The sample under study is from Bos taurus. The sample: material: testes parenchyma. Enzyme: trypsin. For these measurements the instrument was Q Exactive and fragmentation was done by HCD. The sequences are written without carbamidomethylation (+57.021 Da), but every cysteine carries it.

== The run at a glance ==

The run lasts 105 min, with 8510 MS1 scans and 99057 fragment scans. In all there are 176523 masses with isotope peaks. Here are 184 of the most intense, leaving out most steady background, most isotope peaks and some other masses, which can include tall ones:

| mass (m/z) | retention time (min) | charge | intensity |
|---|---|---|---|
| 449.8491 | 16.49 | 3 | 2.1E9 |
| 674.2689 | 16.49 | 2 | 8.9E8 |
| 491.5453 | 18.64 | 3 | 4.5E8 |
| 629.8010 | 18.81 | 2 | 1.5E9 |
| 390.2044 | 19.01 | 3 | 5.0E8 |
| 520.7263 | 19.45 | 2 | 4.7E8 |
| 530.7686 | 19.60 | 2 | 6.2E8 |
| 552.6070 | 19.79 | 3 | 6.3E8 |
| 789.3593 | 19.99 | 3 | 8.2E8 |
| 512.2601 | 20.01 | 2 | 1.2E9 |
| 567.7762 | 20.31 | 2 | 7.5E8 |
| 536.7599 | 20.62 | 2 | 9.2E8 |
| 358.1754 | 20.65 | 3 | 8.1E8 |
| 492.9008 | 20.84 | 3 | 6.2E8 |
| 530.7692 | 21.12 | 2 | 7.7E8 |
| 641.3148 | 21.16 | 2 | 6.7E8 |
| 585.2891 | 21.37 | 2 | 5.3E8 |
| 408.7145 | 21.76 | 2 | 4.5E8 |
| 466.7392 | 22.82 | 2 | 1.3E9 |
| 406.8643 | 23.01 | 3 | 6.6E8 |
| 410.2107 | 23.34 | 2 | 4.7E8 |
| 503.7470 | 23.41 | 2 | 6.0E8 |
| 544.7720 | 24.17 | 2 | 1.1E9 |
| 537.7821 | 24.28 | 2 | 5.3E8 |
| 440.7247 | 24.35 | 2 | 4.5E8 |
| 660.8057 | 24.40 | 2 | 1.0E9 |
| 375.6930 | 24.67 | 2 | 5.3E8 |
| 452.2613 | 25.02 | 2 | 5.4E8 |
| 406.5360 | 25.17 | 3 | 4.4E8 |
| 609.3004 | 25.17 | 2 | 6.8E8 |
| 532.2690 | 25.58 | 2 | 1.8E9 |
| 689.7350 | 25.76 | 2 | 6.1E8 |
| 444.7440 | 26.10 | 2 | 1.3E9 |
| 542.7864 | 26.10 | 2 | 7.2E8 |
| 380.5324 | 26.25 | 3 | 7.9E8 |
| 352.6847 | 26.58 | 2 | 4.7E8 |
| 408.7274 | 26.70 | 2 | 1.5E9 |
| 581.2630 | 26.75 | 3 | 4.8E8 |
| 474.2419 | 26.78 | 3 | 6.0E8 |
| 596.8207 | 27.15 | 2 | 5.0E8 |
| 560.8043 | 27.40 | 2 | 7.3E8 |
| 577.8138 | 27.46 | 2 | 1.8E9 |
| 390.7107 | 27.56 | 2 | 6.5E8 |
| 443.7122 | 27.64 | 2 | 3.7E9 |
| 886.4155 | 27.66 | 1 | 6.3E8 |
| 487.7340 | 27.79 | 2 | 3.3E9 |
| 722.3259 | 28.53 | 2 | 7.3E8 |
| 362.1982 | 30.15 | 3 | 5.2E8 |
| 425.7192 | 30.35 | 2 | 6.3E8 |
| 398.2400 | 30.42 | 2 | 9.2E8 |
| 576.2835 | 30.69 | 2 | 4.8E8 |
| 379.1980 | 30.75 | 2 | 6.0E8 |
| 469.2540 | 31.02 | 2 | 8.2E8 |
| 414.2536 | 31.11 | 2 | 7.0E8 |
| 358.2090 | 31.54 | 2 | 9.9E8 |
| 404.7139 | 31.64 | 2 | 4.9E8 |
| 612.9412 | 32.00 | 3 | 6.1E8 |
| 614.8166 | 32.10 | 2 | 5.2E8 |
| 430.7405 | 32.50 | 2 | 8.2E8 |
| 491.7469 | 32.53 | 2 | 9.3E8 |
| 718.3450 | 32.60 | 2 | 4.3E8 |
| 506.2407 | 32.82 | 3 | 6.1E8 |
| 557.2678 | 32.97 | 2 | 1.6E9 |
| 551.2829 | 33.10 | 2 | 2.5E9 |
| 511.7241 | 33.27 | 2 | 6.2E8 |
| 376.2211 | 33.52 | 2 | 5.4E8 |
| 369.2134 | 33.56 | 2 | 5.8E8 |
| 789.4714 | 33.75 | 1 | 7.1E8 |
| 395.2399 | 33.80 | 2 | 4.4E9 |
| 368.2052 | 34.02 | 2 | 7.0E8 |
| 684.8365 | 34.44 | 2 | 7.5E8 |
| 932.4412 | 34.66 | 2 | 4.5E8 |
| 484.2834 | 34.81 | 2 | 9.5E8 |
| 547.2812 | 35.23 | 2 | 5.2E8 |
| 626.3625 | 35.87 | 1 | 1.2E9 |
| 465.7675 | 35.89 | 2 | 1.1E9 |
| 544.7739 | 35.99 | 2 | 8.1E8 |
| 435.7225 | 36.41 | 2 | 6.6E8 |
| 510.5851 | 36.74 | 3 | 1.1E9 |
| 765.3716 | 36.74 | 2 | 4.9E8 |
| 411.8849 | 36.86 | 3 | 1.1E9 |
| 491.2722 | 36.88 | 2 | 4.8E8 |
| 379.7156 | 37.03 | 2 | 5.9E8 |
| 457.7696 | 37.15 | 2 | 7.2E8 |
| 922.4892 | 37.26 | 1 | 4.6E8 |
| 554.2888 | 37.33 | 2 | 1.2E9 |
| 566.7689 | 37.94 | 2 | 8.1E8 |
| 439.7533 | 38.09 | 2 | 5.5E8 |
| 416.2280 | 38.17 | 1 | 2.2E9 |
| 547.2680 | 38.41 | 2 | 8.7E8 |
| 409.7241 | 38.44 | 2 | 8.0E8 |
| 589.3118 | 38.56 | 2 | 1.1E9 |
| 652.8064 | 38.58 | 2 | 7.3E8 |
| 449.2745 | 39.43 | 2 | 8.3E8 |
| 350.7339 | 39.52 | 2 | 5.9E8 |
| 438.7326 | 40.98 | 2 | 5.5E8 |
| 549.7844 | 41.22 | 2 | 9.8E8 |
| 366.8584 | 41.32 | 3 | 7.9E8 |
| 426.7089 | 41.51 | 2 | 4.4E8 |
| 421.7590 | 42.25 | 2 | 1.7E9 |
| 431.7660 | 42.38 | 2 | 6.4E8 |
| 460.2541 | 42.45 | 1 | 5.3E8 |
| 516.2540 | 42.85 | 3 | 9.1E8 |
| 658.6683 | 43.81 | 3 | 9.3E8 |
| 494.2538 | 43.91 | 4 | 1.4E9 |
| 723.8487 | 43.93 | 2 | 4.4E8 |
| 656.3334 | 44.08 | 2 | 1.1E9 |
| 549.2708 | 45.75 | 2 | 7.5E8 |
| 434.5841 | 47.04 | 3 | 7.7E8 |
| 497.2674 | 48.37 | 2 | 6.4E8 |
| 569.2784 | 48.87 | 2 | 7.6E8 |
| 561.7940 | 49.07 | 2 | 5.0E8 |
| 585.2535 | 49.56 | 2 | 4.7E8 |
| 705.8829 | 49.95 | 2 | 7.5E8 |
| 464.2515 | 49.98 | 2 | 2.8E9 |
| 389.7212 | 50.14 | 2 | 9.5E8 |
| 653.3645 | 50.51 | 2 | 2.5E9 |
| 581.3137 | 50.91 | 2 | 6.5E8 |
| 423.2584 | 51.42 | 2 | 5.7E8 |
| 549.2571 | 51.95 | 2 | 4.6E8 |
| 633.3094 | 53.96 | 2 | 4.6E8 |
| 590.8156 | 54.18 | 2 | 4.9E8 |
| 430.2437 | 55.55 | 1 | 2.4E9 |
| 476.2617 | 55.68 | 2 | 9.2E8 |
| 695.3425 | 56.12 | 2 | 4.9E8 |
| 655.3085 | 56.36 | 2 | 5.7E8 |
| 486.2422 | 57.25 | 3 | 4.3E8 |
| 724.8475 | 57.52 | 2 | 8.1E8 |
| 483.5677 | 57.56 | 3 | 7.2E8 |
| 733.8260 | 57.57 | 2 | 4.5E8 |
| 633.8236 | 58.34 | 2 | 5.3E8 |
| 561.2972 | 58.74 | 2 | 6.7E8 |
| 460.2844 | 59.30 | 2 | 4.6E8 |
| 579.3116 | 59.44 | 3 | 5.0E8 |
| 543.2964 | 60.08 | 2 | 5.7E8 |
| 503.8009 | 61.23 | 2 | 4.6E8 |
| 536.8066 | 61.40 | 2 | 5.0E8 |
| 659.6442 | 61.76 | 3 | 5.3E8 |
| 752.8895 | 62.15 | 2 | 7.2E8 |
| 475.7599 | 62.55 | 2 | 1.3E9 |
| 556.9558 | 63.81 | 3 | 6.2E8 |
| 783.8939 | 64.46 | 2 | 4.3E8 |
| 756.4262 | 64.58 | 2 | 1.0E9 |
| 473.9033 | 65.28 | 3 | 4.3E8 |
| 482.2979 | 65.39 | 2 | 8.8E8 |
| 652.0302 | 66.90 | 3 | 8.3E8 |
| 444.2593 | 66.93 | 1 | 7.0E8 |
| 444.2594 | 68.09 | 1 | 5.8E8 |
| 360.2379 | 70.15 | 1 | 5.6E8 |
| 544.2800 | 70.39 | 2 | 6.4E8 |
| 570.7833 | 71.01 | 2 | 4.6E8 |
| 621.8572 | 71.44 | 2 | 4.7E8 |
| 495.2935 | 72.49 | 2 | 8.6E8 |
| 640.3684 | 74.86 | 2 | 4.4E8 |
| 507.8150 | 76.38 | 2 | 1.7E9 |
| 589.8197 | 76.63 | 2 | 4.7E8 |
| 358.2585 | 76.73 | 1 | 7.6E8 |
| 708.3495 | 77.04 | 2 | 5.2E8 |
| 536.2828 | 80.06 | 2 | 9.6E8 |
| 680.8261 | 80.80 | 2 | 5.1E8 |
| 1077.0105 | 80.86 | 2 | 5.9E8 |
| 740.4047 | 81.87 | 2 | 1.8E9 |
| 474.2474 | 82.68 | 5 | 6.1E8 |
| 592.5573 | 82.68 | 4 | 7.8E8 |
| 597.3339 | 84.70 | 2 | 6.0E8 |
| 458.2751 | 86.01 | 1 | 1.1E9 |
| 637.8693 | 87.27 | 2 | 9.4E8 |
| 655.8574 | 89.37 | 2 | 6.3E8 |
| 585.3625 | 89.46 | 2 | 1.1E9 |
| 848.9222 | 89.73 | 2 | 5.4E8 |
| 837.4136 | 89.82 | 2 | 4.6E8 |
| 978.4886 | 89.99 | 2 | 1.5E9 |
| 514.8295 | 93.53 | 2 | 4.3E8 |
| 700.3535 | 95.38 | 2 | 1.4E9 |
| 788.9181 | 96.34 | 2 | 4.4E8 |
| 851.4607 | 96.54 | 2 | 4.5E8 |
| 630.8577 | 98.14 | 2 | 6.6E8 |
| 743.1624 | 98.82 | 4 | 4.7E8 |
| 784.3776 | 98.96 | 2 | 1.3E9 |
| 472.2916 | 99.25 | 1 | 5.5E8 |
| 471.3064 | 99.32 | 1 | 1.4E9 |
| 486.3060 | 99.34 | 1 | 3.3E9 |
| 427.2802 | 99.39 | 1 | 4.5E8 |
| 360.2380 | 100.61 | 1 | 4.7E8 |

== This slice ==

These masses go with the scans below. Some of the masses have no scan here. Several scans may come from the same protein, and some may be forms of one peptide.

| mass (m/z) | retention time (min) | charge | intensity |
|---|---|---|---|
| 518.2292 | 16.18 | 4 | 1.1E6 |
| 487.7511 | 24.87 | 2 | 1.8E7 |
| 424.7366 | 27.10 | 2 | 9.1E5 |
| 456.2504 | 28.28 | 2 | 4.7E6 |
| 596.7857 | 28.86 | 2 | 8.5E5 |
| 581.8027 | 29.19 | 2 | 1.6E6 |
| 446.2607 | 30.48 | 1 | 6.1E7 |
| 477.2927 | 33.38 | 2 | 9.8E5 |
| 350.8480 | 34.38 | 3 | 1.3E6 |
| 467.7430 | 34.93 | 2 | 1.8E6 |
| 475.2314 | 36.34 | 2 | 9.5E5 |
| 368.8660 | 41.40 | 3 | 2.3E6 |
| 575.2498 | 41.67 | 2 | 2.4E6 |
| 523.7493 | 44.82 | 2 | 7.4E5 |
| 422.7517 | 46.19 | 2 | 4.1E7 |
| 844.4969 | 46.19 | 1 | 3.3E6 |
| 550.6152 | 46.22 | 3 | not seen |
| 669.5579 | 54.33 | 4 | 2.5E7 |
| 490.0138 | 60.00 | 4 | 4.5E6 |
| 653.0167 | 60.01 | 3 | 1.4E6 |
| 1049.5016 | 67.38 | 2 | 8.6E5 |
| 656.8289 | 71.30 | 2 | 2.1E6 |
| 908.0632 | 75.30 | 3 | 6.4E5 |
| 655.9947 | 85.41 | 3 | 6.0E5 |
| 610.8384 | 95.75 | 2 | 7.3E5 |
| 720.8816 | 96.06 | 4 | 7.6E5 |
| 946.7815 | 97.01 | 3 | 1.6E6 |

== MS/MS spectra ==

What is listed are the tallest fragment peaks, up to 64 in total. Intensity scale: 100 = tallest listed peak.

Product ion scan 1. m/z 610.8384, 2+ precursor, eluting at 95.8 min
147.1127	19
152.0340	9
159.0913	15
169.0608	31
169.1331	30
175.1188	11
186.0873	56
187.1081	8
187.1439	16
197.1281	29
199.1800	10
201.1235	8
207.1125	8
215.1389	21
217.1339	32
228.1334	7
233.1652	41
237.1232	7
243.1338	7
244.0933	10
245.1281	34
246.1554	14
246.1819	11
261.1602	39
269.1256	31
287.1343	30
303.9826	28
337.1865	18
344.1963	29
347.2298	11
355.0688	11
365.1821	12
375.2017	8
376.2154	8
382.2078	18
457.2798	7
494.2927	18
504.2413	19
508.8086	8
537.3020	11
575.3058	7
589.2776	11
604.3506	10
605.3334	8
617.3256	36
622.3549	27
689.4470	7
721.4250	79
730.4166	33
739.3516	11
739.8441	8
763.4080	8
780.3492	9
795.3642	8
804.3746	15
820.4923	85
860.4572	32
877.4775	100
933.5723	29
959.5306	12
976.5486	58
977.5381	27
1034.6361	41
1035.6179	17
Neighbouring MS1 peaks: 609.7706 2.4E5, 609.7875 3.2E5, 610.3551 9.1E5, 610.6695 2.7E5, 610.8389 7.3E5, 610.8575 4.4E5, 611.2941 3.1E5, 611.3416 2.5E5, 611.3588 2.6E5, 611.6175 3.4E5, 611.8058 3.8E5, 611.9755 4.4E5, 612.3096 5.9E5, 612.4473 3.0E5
Match: FPVFLIEEAR, secure, 99%
Protein: Transcription elongation regulator 1 (TCERG1, A0A3Q1NC33)
Labelled peaks: {"175.1188": "y1", "217.1339": "a2", "245.1281": "b2", "246.1554": "y2", "344.1963": "b3", "375.2017": "y3", "457.2798": "internal PVFL", "504.2413": "y4", "537.3020": "y9^2+", "604.3506": "b5", "617.3256": "y5", "730.4166": "y6", "860.4572": "y7-NH3", "877.4775": "y7", "959.5306": "y8-NH3", "976.5486": "y8"}
Probably co-isolated: GQTLVVQFTVK (2+), giving y1 147.1127, b2 186.0873, y2 246.1819, b3 287.1343, y3 347.2298, y5 622.3549, y6 721.4250, y7 820.4923, y8 933.5723

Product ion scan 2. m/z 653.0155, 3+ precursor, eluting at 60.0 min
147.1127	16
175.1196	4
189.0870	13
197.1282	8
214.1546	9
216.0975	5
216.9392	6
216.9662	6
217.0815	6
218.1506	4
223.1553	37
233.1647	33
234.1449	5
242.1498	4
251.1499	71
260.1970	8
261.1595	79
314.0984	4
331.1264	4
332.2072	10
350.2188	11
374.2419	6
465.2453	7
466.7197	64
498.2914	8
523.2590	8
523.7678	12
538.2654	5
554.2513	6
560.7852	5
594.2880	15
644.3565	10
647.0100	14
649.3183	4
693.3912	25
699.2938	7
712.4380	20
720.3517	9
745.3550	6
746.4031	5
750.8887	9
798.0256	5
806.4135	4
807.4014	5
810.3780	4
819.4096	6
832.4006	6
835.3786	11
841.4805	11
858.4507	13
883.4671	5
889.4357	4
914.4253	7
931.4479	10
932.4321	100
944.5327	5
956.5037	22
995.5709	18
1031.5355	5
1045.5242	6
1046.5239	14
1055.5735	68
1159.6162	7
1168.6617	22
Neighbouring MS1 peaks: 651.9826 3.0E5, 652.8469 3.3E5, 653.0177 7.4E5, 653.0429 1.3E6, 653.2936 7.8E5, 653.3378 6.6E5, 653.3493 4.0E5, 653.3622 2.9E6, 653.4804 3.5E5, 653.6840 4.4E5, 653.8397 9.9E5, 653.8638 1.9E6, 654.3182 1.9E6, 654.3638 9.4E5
Match: QLSQDPVGHPIMHLSGIK, probable, 90%
Protein: a variant or close relative of Aldehyde oxidase 1 (AOX1, P48034)
Labelled peaks: {"147.1127": "y1", "214.1546": "a2", "242.1498": "b2", "260.1970": "y2", "498.2914": "y9^2+", "554.2513": "b5-H2O", "647.0100": "p-H2O^3+", "693.3912": "y13^2+", "806.4135": "y15-NH3^2+", "807.4014": "b8-H2O", "858.4507": "y16^2+", "995.5709": "y9"}
Probably co-isolated: HLVDEPQNLIK (2+), giving b2 251.1499, b3 350.2188, b4 465.2453, b5 594.2880, y6 712.4380, y7 841.4805, y8 956.5037, b9 1046.5239, y9 1055.5735, b10 1159.6162, y10 1168.6617

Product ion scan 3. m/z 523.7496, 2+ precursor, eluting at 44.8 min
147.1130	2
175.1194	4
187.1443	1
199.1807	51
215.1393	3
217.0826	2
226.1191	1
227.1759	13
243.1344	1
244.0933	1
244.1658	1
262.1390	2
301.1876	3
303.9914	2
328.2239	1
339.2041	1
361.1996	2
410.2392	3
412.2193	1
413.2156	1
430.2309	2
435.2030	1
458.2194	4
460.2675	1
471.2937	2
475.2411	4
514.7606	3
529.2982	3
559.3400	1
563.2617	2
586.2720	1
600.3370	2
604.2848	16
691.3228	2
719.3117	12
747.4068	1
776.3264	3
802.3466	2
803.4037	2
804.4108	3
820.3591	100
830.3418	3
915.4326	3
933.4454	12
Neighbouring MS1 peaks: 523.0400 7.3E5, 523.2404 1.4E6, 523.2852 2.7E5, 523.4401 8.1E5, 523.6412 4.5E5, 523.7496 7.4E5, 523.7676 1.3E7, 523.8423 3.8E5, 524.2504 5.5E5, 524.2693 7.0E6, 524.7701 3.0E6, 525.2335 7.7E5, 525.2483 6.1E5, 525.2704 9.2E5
Match: DQDEVWVR, probable, 90%
Protein: Adiponectin P (ADIP, A0A3B0J298)
Labelled peaks: {"175.1194": "y1", "244.0933": "b2", "460.2675": "y3", "559.3400": "y4", "803.4037": "y6"}

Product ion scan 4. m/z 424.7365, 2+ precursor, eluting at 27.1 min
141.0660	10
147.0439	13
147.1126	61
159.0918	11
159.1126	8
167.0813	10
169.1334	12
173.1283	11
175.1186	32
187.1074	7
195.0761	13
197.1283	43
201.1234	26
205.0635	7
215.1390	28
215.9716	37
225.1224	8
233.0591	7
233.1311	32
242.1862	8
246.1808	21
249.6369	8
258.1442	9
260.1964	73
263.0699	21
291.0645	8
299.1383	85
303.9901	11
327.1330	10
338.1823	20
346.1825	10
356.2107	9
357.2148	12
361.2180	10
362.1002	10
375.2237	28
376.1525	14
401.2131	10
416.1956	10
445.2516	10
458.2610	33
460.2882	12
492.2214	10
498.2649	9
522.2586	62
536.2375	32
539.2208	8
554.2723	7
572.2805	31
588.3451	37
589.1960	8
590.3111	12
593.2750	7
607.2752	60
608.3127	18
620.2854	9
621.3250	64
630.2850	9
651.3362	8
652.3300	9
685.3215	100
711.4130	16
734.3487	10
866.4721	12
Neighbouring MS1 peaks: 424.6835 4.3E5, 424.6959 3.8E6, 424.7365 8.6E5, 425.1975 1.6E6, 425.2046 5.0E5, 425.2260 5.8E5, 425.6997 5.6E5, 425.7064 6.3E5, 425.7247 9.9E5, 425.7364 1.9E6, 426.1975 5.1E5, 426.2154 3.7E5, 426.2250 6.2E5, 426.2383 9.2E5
Match: M[+15.9949]IQVVSR, probable, 90%
Protein: Aldehyde oxidase 1 (AOX1, P48034)
Labelled peaks: {"175.1186": "y1", "197.1283": "b2-CH4SO", "233.1311": "a2", "361.2180": "y3", "460.2882": "y4", "588.3451": "y5"}

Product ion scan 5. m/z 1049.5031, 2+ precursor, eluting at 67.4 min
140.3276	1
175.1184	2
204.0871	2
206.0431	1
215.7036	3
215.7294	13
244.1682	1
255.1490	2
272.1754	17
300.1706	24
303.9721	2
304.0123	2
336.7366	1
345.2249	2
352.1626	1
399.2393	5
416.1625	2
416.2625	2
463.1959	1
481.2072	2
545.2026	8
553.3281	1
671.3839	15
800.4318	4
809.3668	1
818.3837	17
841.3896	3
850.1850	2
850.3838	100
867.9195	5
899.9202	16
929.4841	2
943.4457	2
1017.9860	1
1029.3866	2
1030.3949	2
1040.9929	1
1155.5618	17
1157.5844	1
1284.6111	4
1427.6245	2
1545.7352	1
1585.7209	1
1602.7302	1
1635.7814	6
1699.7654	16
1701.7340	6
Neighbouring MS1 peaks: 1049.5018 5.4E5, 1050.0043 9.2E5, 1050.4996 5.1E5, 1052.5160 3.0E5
Match: WIVPGGGM[+15.9949]EPEEEPGTAAVR, secure, 99%
Protein: Diphosphoinositol polyphosphate phosphohydrolase 1 (NUDT3, A2VE79)
Labelled peaks: {"175.1184": "y1", "272.1754": "a2", "300.1706": "b2", "345.2249": "y3", "399.2393": "b3", "416.1625": "internal PGGGM[+15.9949]", "416.2625": "y4", "545.2026": "internal PGGGM[+15.9949]E", "671.3839": "y7", "800.4318": "y8", "818.3837": "y17-CH4SO^2+", "841.3896": "y17-H2O^2+", "850.3838": "y17^2+", "867.9195": "y18-CH4SO^2+", "899.9202": "y18^2+", "929.4841": "y9", "943.4457": "b9", "1040.9929": "p-NH3^2+", "1155.5618": "y11", "1284.6111": "y12", "1427.6245": "b13", "1602.7302": "y16", "1699.7654": "y17"}

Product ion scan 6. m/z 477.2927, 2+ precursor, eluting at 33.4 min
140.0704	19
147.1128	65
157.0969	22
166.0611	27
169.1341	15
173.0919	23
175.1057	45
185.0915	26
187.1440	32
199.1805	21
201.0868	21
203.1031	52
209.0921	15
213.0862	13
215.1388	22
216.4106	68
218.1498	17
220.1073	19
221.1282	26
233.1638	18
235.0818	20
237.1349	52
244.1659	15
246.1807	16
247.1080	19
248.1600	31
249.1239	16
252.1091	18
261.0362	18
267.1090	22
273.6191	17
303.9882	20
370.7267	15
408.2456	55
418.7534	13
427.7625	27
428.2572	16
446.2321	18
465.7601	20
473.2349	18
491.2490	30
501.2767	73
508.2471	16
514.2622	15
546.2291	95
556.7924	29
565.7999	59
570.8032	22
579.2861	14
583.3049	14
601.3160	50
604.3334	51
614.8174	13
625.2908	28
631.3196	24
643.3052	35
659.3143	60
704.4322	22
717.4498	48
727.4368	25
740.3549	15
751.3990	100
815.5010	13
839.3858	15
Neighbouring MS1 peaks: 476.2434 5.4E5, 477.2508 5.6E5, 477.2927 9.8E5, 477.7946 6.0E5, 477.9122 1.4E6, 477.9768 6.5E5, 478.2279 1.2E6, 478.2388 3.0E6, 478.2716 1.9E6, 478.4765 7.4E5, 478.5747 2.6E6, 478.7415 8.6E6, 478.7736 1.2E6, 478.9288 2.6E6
Match: VHSVSILAK, uncertain, 40%
Protein: UEV and lactate/malate dehyrogenase domains (UEVLD, A0A3Q1MK61), if the peptide is right
Labelled peaks: {"147.1128": "y1", "218.1498": "y2", "237.1349": "b2", "418.7534": "y8-H2O^2+", "427.7625": "y8^2+", "717.4498": "y7"}

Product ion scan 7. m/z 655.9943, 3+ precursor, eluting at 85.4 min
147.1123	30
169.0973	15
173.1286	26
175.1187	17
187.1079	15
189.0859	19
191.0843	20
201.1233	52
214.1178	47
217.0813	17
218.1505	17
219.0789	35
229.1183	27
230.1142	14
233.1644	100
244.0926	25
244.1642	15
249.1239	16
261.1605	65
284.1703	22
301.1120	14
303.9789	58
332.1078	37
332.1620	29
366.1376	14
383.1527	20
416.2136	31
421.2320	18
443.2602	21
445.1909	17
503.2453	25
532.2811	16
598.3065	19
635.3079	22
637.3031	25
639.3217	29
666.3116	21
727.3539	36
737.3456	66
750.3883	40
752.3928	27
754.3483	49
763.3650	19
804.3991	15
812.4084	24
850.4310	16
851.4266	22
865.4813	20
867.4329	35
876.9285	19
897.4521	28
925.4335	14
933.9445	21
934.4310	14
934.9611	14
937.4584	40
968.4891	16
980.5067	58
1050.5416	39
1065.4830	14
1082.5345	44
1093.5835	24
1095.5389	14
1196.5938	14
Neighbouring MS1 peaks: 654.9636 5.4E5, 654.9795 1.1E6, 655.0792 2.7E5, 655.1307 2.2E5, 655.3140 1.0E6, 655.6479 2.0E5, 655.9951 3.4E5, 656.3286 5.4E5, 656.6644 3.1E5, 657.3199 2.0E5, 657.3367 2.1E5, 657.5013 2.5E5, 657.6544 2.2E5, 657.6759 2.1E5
Match: VNEGLEEINAFLTDHHK, secure, 99%
Protein: Phosphatidylinositol specific phospholipase C X domain containing 3 (PLCXD3, A0AAA9TQL7)
Labelled peaks: {"147.1123": "y1", "214.1178": "b2", "284.1703": "y2", "301.1120": "internal NEG", "383.1527": "b4-NH3", "421.2320": "y3", "598.3065": "y10^2+", "637.3031": "y5", "727.3539": "y12^2+", "750.3883": "y6", "812.4084": "y14^2+", "876.9285": "y15^2+", "897.4521": "y7", "925.4335": "y16-NH3^2+", "933.9445": "y16^2+", "968.4891": "y8", "1082.5345": "y9"}
Probably co-isolated: SEDLLDYGPFR (2+), giving y1 175.1187, b2 217.0813, b3 332.1078, b4 445.1909, y5 639.3217, y6 754.3483, y7 867.4329, y9 1095.5389

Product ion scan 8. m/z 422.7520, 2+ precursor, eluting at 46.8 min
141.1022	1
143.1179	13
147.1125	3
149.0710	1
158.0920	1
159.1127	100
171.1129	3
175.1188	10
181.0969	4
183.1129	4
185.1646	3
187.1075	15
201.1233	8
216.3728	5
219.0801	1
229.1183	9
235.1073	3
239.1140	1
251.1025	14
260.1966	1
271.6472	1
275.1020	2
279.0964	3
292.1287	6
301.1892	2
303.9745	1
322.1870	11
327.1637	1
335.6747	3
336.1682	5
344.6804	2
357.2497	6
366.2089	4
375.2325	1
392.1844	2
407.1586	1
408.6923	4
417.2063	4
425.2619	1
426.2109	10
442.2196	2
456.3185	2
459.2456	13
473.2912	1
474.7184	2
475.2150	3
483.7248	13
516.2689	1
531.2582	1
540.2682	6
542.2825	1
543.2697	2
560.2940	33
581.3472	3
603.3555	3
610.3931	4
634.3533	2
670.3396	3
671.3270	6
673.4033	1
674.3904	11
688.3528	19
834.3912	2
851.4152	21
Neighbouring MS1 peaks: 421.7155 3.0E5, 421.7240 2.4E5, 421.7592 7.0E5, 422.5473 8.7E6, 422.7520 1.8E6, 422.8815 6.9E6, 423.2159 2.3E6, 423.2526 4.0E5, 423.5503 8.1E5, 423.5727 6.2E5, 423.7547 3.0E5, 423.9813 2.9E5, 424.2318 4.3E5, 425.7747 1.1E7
Match: GLAM[+15.9949]VPLK, probable, 90%
Protein: Aldehyde oxidase 1 (AOX1, P48034)
Labelled peaks: {"143.1179": "a2", "147.1125": "y1", "171.1129": "b2", "260.1966": "y2", "357.2497": "y3", "456.3185": "y4", "603.3555": "y5", "610.3931": "y6-CH4SO", "674.3904": "y6"}
Probably co-isolated: SVIDYQTHFR (3+), giving y1 175.1188, b2 187.1075, y2 322.1870, y3 459.2456, y4 560.2940, y5 688.3528, y6 851.4152

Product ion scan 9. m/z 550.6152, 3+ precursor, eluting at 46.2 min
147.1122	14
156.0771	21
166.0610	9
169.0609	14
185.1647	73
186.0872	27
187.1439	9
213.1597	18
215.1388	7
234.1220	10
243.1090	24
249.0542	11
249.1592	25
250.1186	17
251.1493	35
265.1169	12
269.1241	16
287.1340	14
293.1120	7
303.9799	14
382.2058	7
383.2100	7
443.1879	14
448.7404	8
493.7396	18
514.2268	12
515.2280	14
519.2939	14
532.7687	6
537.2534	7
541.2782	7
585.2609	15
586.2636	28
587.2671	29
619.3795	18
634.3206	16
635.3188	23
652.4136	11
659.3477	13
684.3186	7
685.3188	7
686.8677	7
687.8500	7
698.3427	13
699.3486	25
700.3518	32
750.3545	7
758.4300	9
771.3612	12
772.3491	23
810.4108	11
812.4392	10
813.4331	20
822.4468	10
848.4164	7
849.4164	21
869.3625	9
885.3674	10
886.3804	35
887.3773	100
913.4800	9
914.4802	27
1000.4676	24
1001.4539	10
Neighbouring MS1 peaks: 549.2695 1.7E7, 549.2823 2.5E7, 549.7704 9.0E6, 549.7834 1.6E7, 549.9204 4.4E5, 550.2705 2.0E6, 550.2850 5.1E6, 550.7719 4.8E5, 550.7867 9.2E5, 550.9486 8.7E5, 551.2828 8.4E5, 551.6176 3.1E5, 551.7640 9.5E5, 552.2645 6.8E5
Match: not identified
Some peaks fit a peptide that may have been co-isolated: GQTLLAAAESH (2+), giving y1 156.0771, b2 186.0872, y2 243.1090, b3 287.1340, y4 443.1879, y5 514.2268, y6 585.2609, y7 698.3427

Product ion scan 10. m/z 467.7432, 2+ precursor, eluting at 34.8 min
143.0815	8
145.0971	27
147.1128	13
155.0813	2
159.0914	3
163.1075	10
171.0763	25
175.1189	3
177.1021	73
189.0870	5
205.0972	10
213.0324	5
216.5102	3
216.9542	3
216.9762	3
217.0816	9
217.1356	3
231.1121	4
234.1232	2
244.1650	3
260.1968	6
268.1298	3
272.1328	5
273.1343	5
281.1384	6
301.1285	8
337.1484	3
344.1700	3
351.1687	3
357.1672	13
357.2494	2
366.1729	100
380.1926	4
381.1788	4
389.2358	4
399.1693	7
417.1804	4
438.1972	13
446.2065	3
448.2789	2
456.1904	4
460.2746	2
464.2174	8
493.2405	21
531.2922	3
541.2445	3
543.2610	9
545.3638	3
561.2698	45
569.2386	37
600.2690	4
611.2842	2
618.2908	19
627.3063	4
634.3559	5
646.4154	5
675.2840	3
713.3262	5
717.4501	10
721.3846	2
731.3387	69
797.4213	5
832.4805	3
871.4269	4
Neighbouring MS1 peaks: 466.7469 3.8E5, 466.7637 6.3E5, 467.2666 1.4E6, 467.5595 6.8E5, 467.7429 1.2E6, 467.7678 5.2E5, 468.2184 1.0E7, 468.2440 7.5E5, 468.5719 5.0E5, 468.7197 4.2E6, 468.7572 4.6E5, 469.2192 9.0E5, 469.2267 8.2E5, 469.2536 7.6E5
Match: HYWSTLK, probable, 90%
Protein: Aldehyde oxidase 1 (AOX1, P48034)
Labelled peaks: {"147.1128": "y1", "159.0914": "Imm-W", "260.1968": "y2", "273.1343": "a2", "301.1285": "b2", "448.2789": "y4", "634.3559": "y5", "675.2840": "b5", "797.4213": "y6"}

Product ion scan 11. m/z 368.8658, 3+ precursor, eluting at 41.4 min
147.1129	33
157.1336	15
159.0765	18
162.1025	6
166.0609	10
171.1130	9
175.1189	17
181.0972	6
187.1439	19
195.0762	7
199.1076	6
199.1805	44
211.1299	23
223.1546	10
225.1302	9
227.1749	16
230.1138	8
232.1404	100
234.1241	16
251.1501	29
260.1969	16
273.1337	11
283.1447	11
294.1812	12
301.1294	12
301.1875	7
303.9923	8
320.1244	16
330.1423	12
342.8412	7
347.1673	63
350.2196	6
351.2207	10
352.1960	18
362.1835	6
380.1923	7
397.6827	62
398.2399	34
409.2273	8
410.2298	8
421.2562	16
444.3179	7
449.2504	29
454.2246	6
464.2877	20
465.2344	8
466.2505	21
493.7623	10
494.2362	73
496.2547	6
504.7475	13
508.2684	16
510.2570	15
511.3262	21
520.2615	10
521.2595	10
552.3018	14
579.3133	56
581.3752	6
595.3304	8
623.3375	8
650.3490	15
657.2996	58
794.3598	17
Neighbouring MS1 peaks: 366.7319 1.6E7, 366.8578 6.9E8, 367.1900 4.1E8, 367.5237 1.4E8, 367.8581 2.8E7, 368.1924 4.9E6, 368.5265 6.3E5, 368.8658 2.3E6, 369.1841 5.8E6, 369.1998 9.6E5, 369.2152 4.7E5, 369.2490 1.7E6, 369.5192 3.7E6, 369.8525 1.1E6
Match: TQMYHALLK, probable, 90%
Protein: Aldehyde oxidase 1 (AOX1, P48034)
Labelled peaks: {"147.1129": "y1", "187.1439": "y3^2+", "230.1138": "b2", "260.1969": "y2", "444.3179": "y4", "493.7623": "y8-NH3^2+", "581.3752": "y5"}

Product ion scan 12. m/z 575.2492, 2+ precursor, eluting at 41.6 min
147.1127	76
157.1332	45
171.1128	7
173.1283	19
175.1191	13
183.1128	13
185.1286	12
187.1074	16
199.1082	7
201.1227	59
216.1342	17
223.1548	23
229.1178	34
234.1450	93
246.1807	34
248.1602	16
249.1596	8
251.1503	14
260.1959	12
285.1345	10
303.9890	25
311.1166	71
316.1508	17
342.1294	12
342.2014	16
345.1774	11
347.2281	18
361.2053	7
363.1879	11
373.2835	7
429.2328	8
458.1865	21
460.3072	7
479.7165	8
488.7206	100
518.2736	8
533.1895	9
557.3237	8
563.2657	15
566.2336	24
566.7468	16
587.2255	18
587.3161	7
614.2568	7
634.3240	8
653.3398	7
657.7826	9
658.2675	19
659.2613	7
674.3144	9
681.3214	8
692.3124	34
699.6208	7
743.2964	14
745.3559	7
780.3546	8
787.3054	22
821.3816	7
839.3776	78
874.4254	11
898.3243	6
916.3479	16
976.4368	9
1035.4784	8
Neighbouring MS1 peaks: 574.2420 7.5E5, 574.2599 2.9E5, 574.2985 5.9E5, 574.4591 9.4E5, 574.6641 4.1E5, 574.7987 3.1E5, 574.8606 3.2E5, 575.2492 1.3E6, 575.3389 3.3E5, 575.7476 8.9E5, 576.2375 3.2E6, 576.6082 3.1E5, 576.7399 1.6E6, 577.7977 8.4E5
Match: [+42.0106]-MHFEAEESK, secure, 99%
Protein: Tumor necrosis factor alpha-induced protein 8 (TNFAIP8, A4IF78)
Labelled peaks: {"147.1127": "y1", "216.1342": "y2-H2O", "234.1450": "y2", "285.1345": "internal HF", "311.1166": "b2", "345.1774": "y3-H2O", "363.1879": "y3", "458.1865": "b3", "479.7165": "y8-H2O^2+", "488.7206": "y8^2+", "563.2657": "y5", "566.2336": "p-H2O^2+", "587.2255": "b4", "658.2675": "b5", "692.3124": "y6", "787.3054": "b6", "839.3776": "y7", "916.3479": "b7", "976.4368": "y8"}

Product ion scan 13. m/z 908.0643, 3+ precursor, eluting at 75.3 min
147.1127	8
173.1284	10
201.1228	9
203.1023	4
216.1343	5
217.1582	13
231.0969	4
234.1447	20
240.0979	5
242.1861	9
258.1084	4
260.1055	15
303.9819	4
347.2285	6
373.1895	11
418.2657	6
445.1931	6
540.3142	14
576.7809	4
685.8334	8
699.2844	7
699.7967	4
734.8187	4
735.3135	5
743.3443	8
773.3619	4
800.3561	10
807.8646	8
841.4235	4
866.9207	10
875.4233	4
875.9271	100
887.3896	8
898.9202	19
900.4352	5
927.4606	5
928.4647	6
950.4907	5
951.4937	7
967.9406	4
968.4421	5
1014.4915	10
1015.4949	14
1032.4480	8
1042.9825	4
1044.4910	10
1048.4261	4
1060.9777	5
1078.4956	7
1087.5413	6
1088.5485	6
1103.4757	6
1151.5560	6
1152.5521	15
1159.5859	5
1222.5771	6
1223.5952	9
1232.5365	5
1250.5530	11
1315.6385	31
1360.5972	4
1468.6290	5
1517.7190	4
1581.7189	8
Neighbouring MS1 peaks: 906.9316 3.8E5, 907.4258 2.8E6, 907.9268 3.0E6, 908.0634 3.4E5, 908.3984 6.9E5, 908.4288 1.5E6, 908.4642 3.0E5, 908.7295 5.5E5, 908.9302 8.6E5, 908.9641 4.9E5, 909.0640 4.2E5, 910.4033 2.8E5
Match: TEQNEGEGAEWLQFASCGEDHTVK, probable, 90%
Protein: Elongator complex protein 2 (ELP2, E1BEP7)
Labelled peaks: {"147.1127": "y1", "203.1023": "a2", "231.0969": "b2", "347.2285": "y3", "967.9406": "y17^2+", "968.4421": "y17^2+ 13C", "1032.4480": "y9", "1060.9777": "y19^2+", "1103.4757": "y10", "1232.5365": "y11-H2O", "1250.5530": "y11", "1360.5972": "y12-H2O"}
Probably co-isolated: SIEDFAHSSFQM[+15.9949]ALSK (2+), giving b2 201.1228, y2 234.1447, y4 418.2657, b4 445.1931, b7 800.3561, b8 887.3896, y8 927.4606, y9 1014.4915, y10 1151.5560

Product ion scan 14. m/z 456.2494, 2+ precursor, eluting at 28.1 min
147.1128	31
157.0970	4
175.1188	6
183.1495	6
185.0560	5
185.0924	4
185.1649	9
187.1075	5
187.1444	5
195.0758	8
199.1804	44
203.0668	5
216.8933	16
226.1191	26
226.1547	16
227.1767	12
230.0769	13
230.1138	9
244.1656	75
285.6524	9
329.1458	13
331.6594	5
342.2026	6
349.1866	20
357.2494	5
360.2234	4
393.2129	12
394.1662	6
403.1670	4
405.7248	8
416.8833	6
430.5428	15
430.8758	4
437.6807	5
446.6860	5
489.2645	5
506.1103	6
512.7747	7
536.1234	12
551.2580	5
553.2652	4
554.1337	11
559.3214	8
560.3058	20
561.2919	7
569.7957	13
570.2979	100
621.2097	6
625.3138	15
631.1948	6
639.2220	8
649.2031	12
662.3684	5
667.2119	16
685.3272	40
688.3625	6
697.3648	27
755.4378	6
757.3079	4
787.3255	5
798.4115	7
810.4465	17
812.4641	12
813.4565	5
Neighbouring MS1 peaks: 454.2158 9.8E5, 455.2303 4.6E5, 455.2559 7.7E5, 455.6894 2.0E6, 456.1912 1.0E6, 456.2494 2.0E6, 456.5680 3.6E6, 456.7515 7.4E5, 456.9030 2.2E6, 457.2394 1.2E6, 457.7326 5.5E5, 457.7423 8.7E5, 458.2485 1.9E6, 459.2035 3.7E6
Match: LLDPNSPR, probable, 95%
Protein: Mannosyl-oligosaccharide glucosidase (MOGS, A0A3Q1M9D9)
Labelled peaks: {"175.1188": "y1", "199.1804": "a2", "227.1767": "b2", "285.6524": "y5^2+", "342.2026": "b3", "570.2979": "y5", "685.3272": "y6", "798.4115": "y7"}
Probably co-isolated: TQNDVLHAENVK (3+), giving y1 147.1128, b2 230.1138, y3 360.2234, y4 489.2645, y5 560.3058, y6 697.3648, y7 810.4465

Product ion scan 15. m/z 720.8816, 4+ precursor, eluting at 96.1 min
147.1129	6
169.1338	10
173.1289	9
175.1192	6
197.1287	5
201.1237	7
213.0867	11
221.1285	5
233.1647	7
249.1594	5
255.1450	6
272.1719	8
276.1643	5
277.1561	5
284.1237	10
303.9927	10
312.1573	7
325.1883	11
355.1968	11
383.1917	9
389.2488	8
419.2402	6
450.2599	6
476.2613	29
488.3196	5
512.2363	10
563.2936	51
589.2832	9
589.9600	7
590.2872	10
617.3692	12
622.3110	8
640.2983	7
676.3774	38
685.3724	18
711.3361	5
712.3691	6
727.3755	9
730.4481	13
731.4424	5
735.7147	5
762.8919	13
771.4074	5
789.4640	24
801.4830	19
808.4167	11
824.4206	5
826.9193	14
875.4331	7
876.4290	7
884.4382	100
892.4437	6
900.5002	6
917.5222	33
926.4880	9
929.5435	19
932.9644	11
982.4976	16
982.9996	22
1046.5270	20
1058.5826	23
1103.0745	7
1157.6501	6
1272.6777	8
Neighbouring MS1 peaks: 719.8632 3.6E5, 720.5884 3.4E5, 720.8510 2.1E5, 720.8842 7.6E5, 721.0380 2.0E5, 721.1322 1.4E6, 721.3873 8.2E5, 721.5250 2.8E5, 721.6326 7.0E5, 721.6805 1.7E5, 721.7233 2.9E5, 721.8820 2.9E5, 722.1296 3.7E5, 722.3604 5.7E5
Match: LYVELHRGEELGGAQDPVQLLSGFPR, secure, 99%
Protein: UBX domain-containing protein 1 (UBXN1, Q32KW2)
Labelled peaks: {"169.1338": "internal PV-CO", "173.1289": "internal LS-CO", "175.1192": "y1", "197.1287": "internal PV", "201.1237": "internal LS", "213.0867": "internal DP", "249.1594": "a2", "255.1450": "y2-NH3", "272.1719": "y2", "277.1561": "b2", "312.1573": "internal DPV", "325.1883": "internal PVQ", "419.2402": "y3", "450.2599": "y8-H2O^2+", "476.2613": "y4", "563.2936": "y5", "589.9600": "b16^3+", "622.3110": "b17^3+", "676.3774": "y6", "727.3755": "b13^2+", "735.7147": "b20^3+", "762.8919": "b14^2+", "771.4074": "y15^2+", "789.4640": "y7", "826.9193": "b15^2+", "875.4331": "b16-H2O^2+", "884.4382": "b16^2+", "900.5002": "y8-NH3", "917.5222": "y8", "932.9644": "b17^2+", "982.4976": "b18^2+", "982.9996": "b18^2+ 13C", "1046.5270": "b19^2+", "1103.0745": "b20^2+"}

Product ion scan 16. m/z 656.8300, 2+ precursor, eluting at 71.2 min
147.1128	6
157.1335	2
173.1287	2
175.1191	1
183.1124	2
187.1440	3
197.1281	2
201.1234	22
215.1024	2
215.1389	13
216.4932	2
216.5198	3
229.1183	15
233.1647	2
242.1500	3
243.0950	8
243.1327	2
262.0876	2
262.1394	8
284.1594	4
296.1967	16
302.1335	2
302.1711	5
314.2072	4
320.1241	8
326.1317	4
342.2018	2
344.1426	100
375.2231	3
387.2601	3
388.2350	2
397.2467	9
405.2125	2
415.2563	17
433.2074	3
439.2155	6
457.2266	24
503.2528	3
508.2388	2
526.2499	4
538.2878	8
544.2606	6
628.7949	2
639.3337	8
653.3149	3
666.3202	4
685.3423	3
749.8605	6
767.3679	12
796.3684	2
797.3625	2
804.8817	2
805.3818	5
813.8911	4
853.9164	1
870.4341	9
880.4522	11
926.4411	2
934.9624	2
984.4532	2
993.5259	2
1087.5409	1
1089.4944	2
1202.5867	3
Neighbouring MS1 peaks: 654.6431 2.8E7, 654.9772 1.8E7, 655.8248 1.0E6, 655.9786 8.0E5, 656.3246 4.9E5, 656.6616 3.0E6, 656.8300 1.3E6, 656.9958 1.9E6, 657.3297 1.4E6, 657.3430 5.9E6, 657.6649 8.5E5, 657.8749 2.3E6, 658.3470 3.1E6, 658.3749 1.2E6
Match: GDFIITYDVNR, probable, 90%
Protein: Inter-alpha-trypsin inhibitor heavy chain H3 (ITIH3, P56652)
Labelled peaks: {"175.1191": "y1", "320.1241": "b3", "405.2125": "a4", "433.2074": "b4", "503.2528": "y4", "666.3202": "y5", "767.3679": "y6", "880.4522": "y7"}

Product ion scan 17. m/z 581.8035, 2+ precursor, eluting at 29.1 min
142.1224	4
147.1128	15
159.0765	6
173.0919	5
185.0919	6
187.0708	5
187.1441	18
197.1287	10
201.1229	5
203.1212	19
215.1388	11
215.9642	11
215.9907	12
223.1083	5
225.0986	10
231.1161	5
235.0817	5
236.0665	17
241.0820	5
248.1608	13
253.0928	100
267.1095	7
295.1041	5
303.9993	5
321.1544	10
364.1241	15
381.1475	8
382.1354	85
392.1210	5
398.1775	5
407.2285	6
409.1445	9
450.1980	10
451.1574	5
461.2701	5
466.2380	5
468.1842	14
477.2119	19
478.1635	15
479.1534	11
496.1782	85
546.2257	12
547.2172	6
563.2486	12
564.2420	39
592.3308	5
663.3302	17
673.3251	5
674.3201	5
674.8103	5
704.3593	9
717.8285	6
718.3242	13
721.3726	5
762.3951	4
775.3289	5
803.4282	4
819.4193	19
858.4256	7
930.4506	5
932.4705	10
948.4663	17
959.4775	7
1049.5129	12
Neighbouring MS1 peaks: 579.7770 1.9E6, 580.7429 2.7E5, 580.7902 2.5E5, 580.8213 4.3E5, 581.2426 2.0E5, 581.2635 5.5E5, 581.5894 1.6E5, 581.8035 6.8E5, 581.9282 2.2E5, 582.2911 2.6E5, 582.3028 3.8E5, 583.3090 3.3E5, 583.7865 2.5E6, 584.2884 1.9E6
Match: ITEGVSDINSK, secure, 99%
Protein: UEV and lactate/malate dehyrogenase domains (UEVLD, A0A3Q1MK61)
Labelled peaks: {"147.1128": "y1", "187.1441": "a2", "197.1287": "b2-H2O", "215.1388": "b2", "461.2701": "y4", "663.3302": "y6", "762.3951": "y7", "819.4193": "y8", "930.4506": "y9-H2O", "948.4663": "y9", "1049.5129": "y10"}

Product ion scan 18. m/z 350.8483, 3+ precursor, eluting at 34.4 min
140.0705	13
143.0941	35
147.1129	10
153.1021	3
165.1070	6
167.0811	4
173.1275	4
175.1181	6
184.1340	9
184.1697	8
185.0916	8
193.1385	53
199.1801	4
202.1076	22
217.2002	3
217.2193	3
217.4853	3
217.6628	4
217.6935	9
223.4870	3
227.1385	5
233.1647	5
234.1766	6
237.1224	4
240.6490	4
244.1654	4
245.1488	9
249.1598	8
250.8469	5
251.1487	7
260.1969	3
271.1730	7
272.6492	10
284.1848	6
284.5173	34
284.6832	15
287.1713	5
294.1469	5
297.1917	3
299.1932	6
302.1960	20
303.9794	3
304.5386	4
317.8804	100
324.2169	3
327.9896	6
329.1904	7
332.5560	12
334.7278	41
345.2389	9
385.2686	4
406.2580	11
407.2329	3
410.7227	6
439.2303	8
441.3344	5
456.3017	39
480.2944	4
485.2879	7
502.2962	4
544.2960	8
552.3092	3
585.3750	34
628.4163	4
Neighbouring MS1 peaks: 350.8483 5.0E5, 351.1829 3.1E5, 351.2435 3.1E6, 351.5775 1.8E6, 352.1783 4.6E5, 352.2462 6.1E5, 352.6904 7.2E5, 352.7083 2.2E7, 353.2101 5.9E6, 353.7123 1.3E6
Match: ETYLHIM[+15.9949]K, probable, 90%
Protein: Adiponectin P (ADIP, A0A3B0J298)
Labelled peaks: {"147.1129": "y1", "240.6490": "y4-CH4SO^2+", "272.6492": "y4^2+", "294.1469": "y2", "297.1917": "y5-CH4SO^2+", "329.1904": "y5^2+", "407.2329": "y3", "410.7227": "y6^2+", "480.2944": "y4-CH4SO", "544.2960": "y4"}

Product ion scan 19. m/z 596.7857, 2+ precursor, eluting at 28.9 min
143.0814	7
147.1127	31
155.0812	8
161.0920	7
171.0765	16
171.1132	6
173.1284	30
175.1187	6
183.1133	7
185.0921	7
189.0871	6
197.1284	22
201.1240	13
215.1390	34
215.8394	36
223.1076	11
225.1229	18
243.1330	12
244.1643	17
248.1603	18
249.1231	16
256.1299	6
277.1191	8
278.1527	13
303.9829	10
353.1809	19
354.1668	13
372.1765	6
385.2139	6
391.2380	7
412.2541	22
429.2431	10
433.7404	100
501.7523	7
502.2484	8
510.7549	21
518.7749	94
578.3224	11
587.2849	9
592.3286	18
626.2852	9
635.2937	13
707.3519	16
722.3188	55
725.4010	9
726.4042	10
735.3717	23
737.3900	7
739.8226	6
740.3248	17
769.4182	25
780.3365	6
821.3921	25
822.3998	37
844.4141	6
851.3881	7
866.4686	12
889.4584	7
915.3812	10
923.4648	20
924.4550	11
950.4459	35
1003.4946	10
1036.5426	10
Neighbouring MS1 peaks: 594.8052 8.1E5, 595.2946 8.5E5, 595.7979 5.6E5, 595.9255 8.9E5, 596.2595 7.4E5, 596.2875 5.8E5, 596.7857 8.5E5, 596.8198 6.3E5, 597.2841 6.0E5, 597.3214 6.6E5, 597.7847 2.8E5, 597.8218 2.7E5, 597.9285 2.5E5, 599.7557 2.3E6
Match: ELEVSTEEEK, secure, 99%
Protein: La-related protein 7 (LARP7, A0A3Q1LP50)
Labelled peaks: {"147.1127": "y1", "215.1390": "a2", "225.1229": "b2-H2O", "243.1330": "b2", "354.1668": "b3-H2O", "372.1765": "b3", "635.2937": "y5", "722.3188": "y6", "821.3921": "y7", "950.4459": "y8"}

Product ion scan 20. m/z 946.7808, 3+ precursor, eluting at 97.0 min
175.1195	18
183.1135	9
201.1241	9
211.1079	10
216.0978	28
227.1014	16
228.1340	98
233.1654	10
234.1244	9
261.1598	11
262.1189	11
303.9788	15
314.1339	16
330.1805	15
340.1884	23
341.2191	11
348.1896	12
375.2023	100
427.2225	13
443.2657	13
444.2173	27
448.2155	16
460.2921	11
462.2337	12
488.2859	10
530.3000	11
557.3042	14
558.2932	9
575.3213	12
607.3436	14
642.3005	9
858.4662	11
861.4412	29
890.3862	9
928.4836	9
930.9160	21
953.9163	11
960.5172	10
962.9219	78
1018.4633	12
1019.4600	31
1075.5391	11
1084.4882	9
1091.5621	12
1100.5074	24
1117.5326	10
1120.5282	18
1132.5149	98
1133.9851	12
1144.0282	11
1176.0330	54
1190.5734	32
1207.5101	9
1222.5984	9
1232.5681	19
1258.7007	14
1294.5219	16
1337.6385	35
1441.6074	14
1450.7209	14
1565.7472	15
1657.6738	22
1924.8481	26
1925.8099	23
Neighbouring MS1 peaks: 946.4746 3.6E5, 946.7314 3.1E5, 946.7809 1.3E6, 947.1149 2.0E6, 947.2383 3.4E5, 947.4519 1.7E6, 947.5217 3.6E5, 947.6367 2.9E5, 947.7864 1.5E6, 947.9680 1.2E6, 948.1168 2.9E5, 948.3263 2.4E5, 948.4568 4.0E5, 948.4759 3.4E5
Match: LNFLSPELPAVSEFSTSETM[+15.9949]GHSADR, secure, 99%
Protein: Trifunctional enzyme subunit beta, mitochondrial (HADHB, O46629)
Labelled peaks: {"175.1195": "y1", "183.1135": "internal LS-H2O", "201.1241": "internal LS", "211.1079": "b2-NH3", "216.0978": "y4-NH3^2+", "227.1014": "internal PE", "228.1340": "b2", "233.1654": "internal FL-CO", "234.1244": "internal NF-CO", "261.1598": "internal FL", "262.1189": "internal NF", "314.1339": "internal SPE", "330.1805": "internal FLS-H2O", "340.1884": "internal PEL", "348.1896": "internal FLS", "375.2023": "b3", "427.2225": "internal LSPE", "448.2155": "y4", "460.2921": "a4", "462.2337": "internal NFLS", "488.2859": "b4", "557.3042": "b5-H2O", "558.2932": "b5-NH3", "575.3213": "b5", "607.3436": "internal PELPAV", "642.3005": "y6", "890.3862": "y8", "953.9163": "y18-H2O^2+", "962.9219": "y18^2+", "1019.4600": "y19^2+", "1100.5074": "y21-CH4SO^2+", "1132.5149": "y21^2+", "1144.0282": "y22-CH4SO^2+", "1176.0330": "y22^2+", "1207.5101": "y11", "1232.5681": "y23^2+", "1294.5219": "y12", "1441.6074": "y13", "1657.6738": "y15", "1924.8481": "y18"}
Probably co-isolated: SQLDLFDDVGTFASGPPK (2+), giving y3 341.2191, y10 960.5172, y11 1075.5391, y12 1190.5734, y13 1337.6385, y14 1450.7209, y15 1565.7472

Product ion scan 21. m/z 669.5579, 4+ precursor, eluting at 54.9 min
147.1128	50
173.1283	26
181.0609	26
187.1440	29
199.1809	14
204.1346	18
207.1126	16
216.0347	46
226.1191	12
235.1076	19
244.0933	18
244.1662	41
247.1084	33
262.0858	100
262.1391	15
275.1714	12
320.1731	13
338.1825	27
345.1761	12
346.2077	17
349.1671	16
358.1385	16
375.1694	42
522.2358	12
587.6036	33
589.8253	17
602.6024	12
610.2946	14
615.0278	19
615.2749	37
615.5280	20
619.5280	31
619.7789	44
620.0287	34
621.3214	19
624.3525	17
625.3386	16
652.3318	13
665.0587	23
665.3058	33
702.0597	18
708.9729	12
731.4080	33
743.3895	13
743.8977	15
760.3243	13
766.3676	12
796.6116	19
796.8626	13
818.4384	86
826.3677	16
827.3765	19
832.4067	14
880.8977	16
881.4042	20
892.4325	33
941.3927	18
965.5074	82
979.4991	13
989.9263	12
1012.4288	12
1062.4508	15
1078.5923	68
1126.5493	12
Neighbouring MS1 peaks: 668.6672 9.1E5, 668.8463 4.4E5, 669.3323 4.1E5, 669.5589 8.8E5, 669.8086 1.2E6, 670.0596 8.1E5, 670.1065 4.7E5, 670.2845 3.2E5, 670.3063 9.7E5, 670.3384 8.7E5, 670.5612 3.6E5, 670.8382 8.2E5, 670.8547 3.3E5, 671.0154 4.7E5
Match: unassigned

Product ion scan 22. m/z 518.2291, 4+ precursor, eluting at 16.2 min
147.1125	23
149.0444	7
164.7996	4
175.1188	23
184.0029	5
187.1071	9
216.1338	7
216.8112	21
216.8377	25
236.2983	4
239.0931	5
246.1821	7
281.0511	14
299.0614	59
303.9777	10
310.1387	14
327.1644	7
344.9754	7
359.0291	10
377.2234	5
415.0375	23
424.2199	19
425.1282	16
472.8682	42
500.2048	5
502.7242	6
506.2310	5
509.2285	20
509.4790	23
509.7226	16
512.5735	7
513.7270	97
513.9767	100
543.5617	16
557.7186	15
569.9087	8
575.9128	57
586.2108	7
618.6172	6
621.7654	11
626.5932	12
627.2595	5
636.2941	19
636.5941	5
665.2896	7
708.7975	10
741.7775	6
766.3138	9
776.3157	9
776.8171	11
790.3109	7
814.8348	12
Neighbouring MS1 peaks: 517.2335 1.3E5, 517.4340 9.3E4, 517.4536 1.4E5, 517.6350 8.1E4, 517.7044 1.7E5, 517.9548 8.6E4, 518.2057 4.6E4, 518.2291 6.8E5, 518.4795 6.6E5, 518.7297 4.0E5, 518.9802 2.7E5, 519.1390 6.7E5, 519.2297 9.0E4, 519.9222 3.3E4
Match: unknown

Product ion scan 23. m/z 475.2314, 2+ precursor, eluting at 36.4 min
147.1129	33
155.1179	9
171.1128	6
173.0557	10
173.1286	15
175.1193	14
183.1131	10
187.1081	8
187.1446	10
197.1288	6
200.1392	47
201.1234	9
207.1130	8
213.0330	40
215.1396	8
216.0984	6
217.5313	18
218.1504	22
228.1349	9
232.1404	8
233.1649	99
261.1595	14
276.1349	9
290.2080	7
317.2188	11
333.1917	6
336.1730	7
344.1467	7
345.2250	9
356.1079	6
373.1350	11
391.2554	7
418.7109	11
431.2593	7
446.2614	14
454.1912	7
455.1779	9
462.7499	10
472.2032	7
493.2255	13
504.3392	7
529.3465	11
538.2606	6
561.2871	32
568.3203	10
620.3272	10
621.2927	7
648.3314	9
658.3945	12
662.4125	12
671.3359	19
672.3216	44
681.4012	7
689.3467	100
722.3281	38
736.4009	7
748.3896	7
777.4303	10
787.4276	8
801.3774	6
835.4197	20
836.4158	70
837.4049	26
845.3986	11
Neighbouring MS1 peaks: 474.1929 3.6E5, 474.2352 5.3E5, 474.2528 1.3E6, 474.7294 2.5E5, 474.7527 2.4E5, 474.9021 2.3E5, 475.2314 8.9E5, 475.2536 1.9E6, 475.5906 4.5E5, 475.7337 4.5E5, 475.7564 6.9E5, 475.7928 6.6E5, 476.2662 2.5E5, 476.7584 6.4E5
Match: NLTQCWK, secure, 99%
Protein: Aldehyde oxidase 1 (AOX1, P48034)
Labelled peaks: {"147.1129": "y1", "200.1392": "a2", "228.1349": "b2", "333.1917": "y2", "493.2255": "y3", "621.2927": "y4", "722.3281": "y5", "835.4197": "y6"}

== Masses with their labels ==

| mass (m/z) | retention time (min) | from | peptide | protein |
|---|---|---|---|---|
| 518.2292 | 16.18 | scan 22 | unassigned | - |
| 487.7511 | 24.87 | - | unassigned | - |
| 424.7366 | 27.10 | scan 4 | M[+15.9949]IQVVSR | AOX1 |
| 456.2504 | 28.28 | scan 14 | LLDPNSPR | MOGS |
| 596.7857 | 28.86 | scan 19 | ELEVSTEEEK | LARP7 |
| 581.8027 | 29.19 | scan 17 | ITEGVSDINSK | UEVLD |
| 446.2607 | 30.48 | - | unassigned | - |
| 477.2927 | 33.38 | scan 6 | VHSVSILAK (only a guess) | UEVLD, if the peptide is right |
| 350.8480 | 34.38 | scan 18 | ETYLHIM[+15.9949]K | ADIP |
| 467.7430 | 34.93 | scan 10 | HYWSTLK | AOX1 |
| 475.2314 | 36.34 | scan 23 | NLTQCWK | AOX1 |
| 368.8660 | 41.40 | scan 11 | TQMYHALLK | AOX1 |
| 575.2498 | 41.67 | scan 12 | [+42.0106]-MHFEAEESK | TNFAIP8 |
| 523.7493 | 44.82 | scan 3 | DQDEVWVR | ADIP |
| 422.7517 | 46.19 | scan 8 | GLAM[+15.9949]VPLK | AOX1 |
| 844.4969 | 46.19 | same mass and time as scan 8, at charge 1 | GLAM[+15.9949]VPLK | AOX1 |
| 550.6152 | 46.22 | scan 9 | unassigned | - |
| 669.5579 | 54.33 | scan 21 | unassigned | - |
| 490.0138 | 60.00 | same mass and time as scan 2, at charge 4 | QLSQDPVGHPIMHLSGIK | a variant or close relative of AOX1 |
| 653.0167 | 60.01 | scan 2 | QLSQDPVGHPIMHLSGIK | a variant or close relative of AOX1 |
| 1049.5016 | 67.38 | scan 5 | WIVPGGGM[+15.9949]EPEEEPGTAAVR | NUDT3 |
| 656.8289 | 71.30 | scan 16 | GDFIITYDVNR | ITIH3 |
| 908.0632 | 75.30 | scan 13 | TEQNEGEGAEWLQFASCGEDHTVK | ELP2 |
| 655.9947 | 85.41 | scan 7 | VNEGLEEINAFLTDHHK | PLCXD3 |
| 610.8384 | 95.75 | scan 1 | FPVFLIEEAR | TCERG1 |
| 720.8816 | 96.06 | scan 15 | LYVELHRGEELGGAQDPVQLLSGFPR | UBXN1 |
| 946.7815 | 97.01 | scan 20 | LNFLSPELPAVSEFSTSETM[+15.9949]GHSADR | HADHB |

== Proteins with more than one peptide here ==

- Scans 2, 4, 8, 10, 11 and 23: 6 peptides of Aldehyde oxidase 1 (AOX1, P48034) or of its close relatives.
- Scans 3 and 18: 2 peptides of Adiponectin P (ADIP, A0A3B0J298). These scans cover residues 229-236 and 265-272 of its 304 residues.